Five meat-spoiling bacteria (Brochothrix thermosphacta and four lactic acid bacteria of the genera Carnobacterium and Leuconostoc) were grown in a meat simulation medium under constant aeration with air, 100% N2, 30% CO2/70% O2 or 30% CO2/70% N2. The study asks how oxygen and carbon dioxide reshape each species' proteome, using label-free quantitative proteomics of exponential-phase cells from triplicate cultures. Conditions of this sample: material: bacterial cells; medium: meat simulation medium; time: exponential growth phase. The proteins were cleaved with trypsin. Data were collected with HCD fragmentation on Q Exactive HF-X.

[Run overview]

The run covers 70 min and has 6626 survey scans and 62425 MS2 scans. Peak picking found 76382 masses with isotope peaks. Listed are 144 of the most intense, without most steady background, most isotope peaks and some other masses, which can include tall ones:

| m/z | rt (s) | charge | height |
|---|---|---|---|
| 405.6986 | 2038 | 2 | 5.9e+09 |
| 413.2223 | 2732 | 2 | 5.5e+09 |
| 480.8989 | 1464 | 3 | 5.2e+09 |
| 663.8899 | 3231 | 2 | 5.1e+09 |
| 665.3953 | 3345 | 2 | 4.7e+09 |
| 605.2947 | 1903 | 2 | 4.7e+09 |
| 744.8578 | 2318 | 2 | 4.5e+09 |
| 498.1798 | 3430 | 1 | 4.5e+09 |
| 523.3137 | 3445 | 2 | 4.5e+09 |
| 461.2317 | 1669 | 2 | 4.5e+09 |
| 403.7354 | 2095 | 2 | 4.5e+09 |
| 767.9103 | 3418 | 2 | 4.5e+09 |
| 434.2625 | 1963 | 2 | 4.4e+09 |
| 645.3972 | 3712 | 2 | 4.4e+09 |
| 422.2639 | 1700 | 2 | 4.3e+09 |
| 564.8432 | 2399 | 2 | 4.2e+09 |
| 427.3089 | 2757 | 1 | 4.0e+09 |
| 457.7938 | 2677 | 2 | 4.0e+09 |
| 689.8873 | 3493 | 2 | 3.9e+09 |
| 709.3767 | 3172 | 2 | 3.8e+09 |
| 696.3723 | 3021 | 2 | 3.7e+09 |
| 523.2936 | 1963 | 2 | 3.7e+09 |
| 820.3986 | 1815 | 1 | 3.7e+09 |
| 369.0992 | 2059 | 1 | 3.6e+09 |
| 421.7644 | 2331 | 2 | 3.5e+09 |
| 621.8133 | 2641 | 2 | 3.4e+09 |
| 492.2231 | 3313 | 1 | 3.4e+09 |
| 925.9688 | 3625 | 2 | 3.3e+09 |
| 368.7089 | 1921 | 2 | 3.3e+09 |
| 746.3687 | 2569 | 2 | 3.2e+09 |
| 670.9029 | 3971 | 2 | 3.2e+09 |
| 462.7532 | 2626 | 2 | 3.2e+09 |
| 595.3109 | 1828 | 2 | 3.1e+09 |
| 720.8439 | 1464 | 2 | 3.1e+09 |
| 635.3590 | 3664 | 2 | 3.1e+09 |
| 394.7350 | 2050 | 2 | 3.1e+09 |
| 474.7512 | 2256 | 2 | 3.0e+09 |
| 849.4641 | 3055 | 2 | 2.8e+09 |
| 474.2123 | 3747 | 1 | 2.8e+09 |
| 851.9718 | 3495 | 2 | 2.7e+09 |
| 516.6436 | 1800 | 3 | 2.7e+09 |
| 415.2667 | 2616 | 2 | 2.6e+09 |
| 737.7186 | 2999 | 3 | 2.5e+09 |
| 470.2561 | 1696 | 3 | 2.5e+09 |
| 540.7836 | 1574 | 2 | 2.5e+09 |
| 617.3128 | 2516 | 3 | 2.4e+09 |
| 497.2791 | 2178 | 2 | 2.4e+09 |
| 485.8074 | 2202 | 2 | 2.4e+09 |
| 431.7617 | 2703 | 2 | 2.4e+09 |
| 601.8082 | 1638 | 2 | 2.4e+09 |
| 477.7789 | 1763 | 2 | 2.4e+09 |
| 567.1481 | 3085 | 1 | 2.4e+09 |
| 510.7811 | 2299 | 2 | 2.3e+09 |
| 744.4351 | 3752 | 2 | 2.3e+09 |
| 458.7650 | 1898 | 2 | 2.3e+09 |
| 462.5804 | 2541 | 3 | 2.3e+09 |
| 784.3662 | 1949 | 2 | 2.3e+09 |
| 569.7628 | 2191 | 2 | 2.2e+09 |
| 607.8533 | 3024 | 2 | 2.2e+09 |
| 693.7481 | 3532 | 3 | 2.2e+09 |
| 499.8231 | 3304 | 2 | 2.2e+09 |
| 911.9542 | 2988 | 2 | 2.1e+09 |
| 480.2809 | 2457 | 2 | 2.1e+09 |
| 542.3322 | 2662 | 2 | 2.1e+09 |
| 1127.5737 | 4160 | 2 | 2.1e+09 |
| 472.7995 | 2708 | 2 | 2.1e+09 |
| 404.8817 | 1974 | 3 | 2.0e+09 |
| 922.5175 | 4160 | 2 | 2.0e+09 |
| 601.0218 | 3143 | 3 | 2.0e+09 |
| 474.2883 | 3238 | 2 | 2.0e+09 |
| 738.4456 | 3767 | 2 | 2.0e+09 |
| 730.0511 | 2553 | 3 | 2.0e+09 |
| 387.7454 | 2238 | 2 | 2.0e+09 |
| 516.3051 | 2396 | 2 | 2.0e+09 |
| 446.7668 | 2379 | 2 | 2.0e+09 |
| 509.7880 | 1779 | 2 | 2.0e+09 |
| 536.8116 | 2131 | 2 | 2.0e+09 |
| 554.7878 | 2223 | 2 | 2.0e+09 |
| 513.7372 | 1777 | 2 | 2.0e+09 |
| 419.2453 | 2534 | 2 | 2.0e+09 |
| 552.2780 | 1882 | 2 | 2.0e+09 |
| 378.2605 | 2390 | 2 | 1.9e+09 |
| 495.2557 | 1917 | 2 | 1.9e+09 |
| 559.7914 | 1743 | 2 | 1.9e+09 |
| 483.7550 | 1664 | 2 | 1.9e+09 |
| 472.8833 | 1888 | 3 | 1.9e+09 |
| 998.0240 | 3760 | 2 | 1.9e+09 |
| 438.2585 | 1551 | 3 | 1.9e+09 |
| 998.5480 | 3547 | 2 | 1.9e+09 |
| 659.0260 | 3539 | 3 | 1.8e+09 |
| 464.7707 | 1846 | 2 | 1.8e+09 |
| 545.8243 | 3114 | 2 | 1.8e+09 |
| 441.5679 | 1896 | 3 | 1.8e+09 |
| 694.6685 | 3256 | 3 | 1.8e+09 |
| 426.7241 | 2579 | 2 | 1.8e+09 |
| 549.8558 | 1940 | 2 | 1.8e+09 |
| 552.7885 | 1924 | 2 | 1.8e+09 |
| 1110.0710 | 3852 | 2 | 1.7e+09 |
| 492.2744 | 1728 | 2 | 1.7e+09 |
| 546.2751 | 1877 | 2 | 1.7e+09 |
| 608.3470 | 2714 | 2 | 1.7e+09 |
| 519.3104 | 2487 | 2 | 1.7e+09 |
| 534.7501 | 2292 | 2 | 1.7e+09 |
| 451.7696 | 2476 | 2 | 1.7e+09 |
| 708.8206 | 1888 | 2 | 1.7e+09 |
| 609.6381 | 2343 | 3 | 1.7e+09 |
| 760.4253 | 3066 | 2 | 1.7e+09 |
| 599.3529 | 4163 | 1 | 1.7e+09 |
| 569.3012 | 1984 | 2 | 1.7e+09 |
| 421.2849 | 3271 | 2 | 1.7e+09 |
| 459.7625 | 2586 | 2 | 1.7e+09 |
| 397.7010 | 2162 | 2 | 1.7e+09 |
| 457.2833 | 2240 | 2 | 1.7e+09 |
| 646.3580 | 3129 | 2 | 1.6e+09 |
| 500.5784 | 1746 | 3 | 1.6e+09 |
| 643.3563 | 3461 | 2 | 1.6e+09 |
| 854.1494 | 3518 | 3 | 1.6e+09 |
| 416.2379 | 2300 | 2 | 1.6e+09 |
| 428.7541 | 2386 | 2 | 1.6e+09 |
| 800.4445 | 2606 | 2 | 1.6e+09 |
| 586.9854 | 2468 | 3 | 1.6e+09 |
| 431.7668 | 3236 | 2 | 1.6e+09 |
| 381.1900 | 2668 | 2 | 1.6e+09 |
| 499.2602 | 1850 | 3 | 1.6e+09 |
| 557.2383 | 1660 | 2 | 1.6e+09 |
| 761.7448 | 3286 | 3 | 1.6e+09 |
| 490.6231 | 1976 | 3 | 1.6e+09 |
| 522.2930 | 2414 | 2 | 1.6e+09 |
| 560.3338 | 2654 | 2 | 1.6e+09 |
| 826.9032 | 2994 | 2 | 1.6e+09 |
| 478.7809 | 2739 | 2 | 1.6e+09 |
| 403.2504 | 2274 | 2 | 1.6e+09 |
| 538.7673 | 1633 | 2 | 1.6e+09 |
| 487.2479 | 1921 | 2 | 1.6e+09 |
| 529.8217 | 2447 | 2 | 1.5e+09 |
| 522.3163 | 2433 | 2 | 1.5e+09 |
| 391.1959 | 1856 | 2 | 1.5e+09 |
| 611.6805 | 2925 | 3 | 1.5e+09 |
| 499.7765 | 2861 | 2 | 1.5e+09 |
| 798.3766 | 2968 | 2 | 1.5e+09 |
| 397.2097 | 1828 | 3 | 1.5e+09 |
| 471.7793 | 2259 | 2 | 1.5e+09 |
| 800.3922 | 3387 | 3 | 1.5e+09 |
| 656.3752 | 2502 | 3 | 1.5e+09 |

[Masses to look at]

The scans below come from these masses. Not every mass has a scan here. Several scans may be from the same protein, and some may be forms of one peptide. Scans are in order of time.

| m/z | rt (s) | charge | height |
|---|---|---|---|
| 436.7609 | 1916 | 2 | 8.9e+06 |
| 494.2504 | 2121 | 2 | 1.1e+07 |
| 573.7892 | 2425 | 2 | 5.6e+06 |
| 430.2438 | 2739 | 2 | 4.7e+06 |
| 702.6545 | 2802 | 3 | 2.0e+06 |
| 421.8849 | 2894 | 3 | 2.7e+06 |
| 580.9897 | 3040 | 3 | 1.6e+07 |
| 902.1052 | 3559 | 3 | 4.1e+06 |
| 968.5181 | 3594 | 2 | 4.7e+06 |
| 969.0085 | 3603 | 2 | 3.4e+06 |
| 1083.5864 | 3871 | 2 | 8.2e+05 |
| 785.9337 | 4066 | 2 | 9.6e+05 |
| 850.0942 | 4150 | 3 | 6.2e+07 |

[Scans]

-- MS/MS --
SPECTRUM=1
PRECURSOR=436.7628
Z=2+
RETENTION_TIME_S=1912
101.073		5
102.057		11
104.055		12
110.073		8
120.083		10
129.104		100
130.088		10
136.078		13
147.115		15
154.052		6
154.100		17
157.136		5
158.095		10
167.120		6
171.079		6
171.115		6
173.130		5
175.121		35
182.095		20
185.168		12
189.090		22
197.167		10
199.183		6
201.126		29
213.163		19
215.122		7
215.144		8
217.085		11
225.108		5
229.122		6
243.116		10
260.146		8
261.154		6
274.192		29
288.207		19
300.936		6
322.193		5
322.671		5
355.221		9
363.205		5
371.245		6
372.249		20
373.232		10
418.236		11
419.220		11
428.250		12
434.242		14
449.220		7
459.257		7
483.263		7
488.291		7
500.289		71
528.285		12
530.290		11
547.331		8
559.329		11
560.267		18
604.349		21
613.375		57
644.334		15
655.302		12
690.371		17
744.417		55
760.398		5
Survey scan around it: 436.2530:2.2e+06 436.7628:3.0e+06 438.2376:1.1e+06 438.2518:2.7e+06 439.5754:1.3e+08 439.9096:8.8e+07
Shortlist:
  KMLPEVR (very high)
From: Glycerol kinase (glpK, A0AAW9JWM7)
Peaks accounted for:
175.121	y1
274.192	y2
500.289	y4
613.375	y5
744.417	y6
260.146	b2
373.232	b3
158.095	y1-NH3
483.263	y4-NH3
243.116	b2-NH3
355.221	b3-H2O
428.250	p-NH3²⁺
102.057	imm(E)
104.055	imm(M)

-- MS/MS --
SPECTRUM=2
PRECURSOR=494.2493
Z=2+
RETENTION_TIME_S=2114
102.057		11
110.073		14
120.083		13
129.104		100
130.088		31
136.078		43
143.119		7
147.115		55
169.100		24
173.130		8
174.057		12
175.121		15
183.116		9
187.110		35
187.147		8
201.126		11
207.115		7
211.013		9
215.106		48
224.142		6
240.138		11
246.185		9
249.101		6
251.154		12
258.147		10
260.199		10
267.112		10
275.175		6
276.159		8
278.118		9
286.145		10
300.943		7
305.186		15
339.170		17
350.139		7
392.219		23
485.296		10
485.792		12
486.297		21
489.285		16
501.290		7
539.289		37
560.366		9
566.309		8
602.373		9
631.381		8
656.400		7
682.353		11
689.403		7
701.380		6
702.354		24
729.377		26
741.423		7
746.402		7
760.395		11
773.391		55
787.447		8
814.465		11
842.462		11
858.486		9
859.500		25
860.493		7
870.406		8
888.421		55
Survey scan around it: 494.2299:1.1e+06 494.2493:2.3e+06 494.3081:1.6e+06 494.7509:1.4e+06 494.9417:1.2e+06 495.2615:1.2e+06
Shortlist:
  VDAYFSGTK (very high)
From: Glycerol kinase (glpK, A0AAW9JWM7)
Peaks accounted for:
147.115	y1
305.186	y3
392.219	y4
539.289	y5
702.354	y6
773.391	y7
888.421	y8
215.106	b2
286.145	b3
129.104	y1-H2O
130.088	y1-NH3
870.406	y8-H2O
187.110	a2
258.147	a3
350.139	int(DAY)
120.083	imm(F)
136.078	imm(Y)

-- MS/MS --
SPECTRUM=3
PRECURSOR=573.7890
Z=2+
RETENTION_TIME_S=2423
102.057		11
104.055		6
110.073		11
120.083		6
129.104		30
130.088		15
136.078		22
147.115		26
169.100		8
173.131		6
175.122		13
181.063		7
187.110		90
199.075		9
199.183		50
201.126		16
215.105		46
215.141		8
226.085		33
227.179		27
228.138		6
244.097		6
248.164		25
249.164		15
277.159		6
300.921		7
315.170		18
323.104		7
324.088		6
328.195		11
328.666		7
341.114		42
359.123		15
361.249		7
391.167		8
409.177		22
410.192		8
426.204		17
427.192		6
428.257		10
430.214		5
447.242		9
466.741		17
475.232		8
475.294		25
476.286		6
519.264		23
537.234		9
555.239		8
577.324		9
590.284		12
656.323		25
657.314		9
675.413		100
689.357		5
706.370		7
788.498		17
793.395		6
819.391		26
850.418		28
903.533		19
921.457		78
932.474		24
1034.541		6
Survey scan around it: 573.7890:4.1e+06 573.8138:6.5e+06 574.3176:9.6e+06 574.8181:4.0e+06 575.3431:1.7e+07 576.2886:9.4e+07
Shortlist:
  DVLYHGWEK (very high)
From: Glycerol kinase (glpK, A0AAW9JWM7)
Peaks accounted for:
147.115	y1
519.264	y4
656.323	y5
328.666	y5²⁺
819.391	y6
932.474	y7
466.741	y7²⁺
215.105	b2
328.195	b3
129.104	y1-H2O
130.088	y1-NH3
187.110	a2
102.057	imm(E)
110.073	imm(H)
136.078	imm(Y)
Apparently also in the isolation window: ENDITVNITK, charge 2, m/z 573.81; its peaks: b2 244.097, y2 248.164, b3 359.123, y3 361.249, y4 475.294, y6 675.413, y7 788.498, y8 903.533

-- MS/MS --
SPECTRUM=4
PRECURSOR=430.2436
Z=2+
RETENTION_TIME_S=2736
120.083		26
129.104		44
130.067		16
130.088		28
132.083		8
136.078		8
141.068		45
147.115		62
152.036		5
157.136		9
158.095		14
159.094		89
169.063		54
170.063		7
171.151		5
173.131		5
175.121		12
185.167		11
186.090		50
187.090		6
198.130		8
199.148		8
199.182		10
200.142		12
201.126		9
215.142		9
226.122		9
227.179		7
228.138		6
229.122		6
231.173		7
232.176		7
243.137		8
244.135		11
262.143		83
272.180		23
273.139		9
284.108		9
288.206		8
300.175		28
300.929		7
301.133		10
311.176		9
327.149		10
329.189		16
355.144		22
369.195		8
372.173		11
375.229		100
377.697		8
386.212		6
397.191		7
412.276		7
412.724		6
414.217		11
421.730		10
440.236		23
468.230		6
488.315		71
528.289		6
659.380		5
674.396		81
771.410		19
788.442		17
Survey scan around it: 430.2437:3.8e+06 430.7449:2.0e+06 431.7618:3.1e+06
Shortlist:
  ANWLLDK (very high)
From: Glycerol kinase (glpK, A0AAW9JWM7)
Peaks accounted for:
147.115	y1
262.143	y2
375.229	y3
488.315	y4
674.396	y5
788.442	y6
186.090	b2
372.173	b3
129.104	y1-H2O
130.088	y1-NH3
244.135	y2-H2O
329.189	y5-NH3²⁺
771.410	y6-NH3
386.212	y6-NH3²⁺
169.063	b2-NH3
355.144	b3-NH3
468.230	b4-NH3
158.095	a2
421.730	p-NH3²⁺
199.182	int(LL-CO)
201.126	int(LD-CO)
227.179	int(LL)
229.122	int(LD)
272.180	int(WL-CO)
273.139	int(NW-CO)
300.175	int(WL)
301.133	int(NW)
414.217	int(NWL)
528.289	int(WLLD)
159.094	imm(W)

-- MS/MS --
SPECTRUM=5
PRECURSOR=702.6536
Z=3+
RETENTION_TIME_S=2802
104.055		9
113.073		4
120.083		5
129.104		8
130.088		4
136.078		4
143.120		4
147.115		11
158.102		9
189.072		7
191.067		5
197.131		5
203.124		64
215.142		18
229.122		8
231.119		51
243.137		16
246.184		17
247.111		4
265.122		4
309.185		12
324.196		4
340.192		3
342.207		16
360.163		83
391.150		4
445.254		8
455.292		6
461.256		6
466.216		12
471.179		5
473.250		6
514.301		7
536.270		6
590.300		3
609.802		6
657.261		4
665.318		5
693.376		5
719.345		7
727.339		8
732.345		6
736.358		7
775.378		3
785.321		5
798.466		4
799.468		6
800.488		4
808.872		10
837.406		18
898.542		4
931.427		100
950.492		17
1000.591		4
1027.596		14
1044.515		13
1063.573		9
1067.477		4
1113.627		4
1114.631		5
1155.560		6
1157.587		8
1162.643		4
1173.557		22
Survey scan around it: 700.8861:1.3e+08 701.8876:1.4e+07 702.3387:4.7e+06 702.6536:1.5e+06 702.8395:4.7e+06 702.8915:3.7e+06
Shortlist:
  SSSEVYGETVEYHMFGQR (high)
From: Glycerol kinase (glpK, A0AAW9JWM7)
Peaks accounted for:
775.378	y6
1067.477	y8
727.339	y12²⁺
808.872	y13²⁺
391.150	b4
104.055	imm(M)
120.083	imm(F)
136.078	imm(Y)

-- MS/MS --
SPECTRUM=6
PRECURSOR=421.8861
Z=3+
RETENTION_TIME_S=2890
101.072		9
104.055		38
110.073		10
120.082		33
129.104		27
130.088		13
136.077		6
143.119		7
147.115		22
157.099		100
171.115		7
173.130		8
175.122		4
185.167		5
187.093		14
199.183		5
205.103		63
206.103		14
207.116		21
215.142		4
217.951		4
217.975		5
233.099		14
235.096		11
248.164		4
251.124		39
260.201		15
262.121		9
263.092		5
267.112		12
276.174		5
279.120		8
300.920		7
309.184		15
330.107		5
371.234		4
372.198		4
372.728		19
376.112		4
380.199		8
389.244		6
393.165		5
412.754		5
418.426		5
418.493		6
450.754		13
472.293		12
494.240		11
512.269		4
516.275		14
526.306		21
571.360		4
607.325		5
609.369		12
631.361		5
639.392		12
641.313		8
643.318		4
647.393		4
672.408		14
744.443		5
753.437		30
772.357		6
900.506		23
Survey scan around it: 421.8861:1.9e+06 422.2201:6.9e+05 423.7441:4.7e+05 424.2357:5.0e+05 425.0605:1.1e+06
Shortlist:
  TMMFNIHELK (very high)
From: Glycerol kinase (glpK, A0AAW9JWM7)
Peaks accounted for:
147.115	y1
260.201	y2
389.244	y3
526.306	y4
639.392	y5
753.437	y6
900.506	y7
450.754	y7²⁺
516.275	y8²⁺
233.099	b2
129.104	y1-H2O
130.088	y1-NH3
371.234	y3-H2O
205.103	a2
380.199	int(IHE)
393.165	int(MFN)
494.240	int(NIHE)
512.269	int(FNIH)
104.055	imm(M)
110.073	imm(H)
120.082	imm(F)

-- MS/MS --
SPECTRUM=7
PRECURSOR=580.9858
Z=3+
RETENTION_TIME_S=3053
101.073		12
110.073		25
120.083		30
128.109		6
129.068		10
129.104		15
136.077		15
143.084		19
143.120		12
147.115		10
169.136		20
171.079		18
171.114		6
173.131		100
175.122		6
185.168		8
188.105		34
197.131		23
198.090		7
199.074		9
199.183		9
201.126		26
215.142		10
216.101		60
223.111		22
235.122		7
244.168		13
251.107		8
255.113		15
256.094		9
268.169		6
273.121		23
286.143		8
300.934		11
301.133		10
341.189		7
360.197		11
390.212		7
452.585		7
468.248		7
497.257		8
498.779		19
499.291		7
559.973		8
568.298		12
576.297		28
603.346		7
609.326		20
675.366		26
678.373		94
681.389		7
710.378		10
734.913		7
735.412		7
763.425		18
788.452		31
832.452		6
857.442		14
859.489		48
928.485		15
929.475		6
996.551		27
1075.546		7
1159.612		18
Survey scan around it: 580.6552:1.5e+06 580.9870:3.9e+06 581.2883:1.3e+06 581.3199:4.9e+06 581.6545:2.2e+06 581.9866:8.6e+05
Shortlist:
  NTGLPVYHALVWQSR (very high)
From: Glycerol kinase (glpK, A0AAW9JWM7)
Peaks accounted for:
175.122	y1
390.212	y3
576.297	y4
675.366	y5
788.452	y6
859.489	y7
996.551	y8
498.779	y8²⁺
1159.612	y9
678.373	y11²⁺
734.913	y12²⁺
763.425	y13²⁺
216.101	b2
273.121	b3
198.090	b2-H2O
199.074	b2-NH3
255.113	b3-H2O
256.094	b3-NH3
468.248	b9-H2O²⁺
188.105	a2
143.120	int(GL-CO)
169.136	int(PV-CO)
171.114	int(GL)
197.131	int(PV)
268.169	int(GLP)
301.133	int(YH)
360.197	int(PVY)
497.257	int(PVYH)
568.298	int(PVYHA)
101.073	imm(Q)
110.073	imm(H)
136.077	imm(Y)
735.412	y12²⁺ isotope

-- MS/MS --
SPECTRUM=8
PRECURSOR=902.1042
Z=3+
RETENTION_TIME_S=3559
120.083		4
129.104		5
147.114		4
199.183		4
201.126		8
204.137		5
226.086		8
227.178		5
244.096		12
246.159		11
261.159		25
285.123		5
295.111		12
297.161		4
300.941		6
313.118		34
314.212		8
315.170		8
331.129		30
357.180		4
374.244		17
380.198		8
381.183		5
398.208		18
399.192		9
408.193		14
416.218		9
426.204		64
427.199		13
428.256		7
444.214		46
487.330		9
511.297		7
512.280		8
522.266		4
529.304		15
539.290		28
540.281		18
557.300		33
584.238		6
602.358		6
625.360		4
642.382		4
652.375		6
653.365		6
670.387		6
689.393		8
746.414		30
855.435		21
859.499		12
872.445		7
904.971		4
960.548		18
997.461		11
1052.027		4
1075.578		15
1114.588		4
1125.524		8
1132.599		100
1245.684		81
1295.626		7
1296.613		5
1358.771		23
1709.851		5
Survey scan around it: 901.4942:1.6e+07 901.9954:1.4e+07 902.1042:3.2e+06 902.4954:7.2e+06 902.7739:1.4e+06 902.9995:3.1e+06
Shortlist:
  AGN(deam)SDGVYMVPAFVGLGAPHWDTDAR (high)
  AGNSDGVYMVPAFVGLGAPHWDTDAR via the M+1 peak (very low)
A deamidated peptide is hard to tell from a heavier isotope of the unmodified one.
From: Glycerol kinase (glpK, A0AAW9JWM7)
Peaks accounted for (best match):
246.159	y2
997.461	y8
1125.524	y10
1295.626	y12
1709.851	y16
855.435	y16²⁺
904.971	y17²⁺
1052.027	y19²⁺
244.096	b3
331.129	b4
226.086	b3-H2O
313.118	b4-H2O
584.238	b7-H2O
120.083	imm(F)

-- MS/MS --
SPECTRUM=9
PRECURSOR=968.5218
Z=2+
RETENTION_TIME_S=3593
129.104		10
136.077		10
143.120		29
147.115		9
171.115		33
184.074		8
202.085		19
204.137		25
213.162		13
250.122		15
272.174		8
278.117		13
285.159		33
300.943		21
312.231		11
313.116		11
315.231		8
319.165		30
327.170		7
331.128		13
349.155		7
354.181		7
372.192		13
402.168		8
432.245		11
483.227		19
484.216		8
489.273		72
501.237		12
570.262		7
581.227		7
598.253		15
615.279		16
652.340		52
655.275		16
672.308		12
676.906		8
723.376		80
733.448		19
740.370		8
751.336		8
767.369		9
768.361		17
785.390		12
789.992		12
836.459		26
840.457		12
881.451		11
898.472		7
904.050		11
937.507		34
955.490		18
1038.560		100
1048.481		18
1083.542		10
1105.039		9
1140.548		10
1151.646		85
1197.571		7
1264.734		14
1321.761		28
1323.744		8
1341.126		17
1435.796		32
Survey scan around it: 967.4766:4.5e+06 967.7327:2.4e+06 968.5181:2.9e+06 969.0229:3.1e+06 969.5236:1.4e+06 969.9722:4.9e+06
Shortlist:
  AVNSENGLITTIAYGLDGK (very high)
From: Glycerol kinase (glpK, A0AAW9JWM7)
Peaks accounted for:
147.115	y1
204.137	y2
319.165	y3
432.245	y4
489.273	y5
652.340	y6
723.376	y7
836.459	y8
937.507	y9
1038.560	y10
1151.646	y11
1264.734	y12
1321.761	y13
1435.796	y14
171.115	b2
285.159	b3
372.192	b4
501.237	b5
615.279	b6
672.308	b7
785.390	b8
898.472	b9
129.104	y1-H2O
354.181	b4-H2O
483.227	b5-H2O
484.216	b5-NH3
598.253	b6-NH3
655.275	b7-NH3
767.369	b8-H2O
768.361	b8-NH3
881.451	b9-NH3
1083.542	b11-NH3
143.120	a2
184.074	int(NS-H2O)
202.085	int(NS)
313.116	int(NSE-H2O)
331.128	int(NSE)
136.077	imm(Y)

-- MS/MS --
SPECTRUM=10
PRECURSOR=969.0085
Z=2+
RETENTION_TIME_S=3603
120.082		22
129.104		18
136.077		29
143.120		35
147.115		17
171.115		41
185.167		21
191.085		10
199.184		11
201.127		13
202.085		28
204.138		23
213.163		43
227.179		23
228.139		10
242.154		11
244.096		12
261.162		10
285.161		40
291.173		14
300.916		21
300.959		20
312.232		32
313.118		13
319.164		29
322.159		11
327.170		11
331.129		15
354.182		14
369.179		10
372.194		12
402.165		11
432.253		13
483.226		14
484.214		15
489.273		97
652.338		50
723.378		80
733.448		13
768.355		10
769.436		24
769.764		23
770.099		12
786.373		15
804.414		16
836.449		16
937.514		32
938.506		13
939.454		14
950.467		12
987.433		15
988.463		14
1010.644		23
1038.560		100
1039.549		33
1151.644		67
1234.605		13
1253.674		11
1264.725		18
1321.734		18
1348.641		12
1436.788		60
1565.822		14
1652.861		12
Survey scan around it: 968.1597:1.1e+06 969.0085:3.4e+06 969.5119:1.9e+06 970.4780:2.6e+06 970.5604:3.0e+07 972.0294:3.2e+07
Relative to scan 9, the neutral mass is about 0.97 Da heavier. The peaks in common include that scan's y4, y5, y6, y7, y9, y10, y11 and y12. Moved by the same mass: that scan's b8 to 786.373, y14 to 1436.788.
Shortlist:
  AVNSEN(deam)GLITTIAYGLDGK (very high)
From: Glycerol kinase (glpK, A0AAW9JWM7)
Peaks accounted for:
147.115	y1
204.138	y2
319.164	y3
432.253	y4
489.273	y5
652.338	y6
723.378	y7
937.514	y9
1038.560	y10
1151.644	y11
1264.725	y12
1436.788	y14
1565.822	y15
1652.861	y16
171.115	b2
285.161	b3
372.194	b4
786.373	b8
129.104	y1-H2O
354.182	b4-H2O
483.226	b5-H2O
484.214	b5-NH3
768.355	b8-H2O
143.120	a2
199.184	int(LI-CO)
202.085	int(NS)
227.179	int(LI)
313.118	int(NSE-H2O)
331.129	int(NSE)
136.077	imm(Y)

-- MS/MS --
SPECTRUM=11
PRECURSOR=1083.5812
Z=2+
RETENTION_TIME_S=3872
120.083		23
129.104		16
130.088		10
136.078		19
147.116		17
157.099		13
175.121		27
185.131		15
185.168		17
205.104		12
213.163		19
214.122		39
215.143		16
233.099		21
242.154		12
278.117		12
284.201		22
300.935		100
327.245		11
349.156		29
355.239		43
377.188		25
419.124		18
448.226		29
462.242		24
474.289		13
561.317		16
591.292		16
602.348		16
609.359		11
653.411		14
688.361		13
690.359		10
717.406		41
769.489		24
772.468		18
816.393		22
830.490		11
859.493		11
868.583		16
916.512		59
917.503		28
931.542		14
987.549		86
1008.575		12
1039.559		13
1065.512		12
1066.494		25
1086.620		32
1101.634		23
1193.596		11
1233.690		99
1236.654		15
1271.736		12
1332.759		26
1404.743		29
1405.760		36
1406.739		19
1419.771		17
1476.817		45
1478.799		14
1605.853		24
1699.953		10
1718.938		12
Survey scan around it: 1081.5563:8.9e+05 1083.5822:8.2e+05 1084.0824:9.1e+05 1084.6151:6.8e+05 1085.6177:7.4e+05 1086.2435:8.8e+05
Shortlist:
  VNYALEGSVFVAGSAVQWLR (very high)
From: Glycerol kinase (glpK, A0AAW9JWM7)
Peaks accounted for:
175.121	y1
474.289	y3
602.348	y4
859.493	y7
916.512	y8
987.549	y9
1086.620	y10
1233.690	y11
1332.759	y12
1476.817	y14
1605.853	y15
1718.938	y16
214.122	b2
377.188	b3
448.226	b4
561.317	b5
690.359	b6
816.393	b8-H2O
185.131	int(AL)
278.117	int(NY)
349.156	int(NYA)
462.242	int(NYAL)
120.083	imm(F)
136.078	imm(Y)

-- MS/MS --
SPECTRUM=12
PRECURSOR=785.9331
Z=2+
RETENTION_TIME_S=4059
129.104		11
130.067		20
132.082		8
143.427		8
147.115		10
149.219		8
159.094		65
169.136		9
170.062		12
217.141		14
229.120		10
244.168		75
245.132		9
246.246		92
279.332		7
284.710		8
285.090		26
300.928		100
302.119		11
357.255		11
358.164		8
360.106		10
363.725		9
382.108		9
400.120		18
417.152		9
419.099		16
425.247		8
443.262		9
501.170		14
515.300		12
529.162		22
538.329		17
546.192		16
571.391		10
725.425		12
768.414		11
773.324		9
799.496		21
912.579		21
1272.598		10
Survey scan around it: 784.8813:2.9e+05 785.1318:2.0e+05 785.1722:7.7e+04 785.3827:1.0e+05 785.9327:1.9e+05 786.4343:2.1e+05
Shortlist:
  WDDELLDILTIPK (very high)
From: Glycerol kinase (glpK, A0AAW9JWM7)
Peaks accounted for:
147.115	y1
244.168	y2
357.255	y3
571.391	y5
302.119	b2
417.152	b3
546.192	b4
129.104	y1-H2O
358.164	int(DEL)
159.094	imm(W)

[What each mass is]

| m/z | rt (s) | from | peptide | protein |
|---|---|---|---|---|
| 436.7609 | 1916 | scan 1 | KMLPEVR | glpK |
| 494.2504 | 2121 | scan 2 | VDAYFSGTK | glpK |
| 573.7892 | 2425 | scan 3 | DVLYHGWEK | glpK |
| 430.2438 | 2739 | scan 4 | ANWLLDK | glpK |
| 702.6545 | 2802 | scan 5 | SSSEVYGETVEYHMFGQR | glpK |
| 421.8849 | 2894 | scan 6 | TMMFNIHELK | glpK |
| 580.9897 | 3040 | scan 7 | NTGLPVYHALVWQSR | glpK |
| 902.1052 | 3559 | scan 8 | AGN(deam)SDGVYMVPAFVGLGAPHWDTDAR | glpK |
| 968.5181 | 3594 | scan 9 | AVNSENGLITTIAYGLDGK | glpK |
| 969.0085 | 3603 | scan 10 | AVNSEN(deam)GLITTIAYGLDGK | glpK |
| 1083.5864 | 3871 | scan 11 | VNYALEGSVFVAGSAVQWLR | glpK |
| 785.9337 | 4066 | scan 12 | WDDELLDILTIPK | glpK |
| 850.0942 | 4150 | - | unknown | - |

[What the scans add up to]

- Scans 1, 2, 3, 4, 5, 6, 7, 8, 9, 10, 11 and 12: 11 peptides of Glycerol kinase (glpK, A0AAW9JWM7). These scans cover residues 92-106, 132-140, 189-236, 279-317, 336-361, 462-468 and 480-488 of its 498 residues.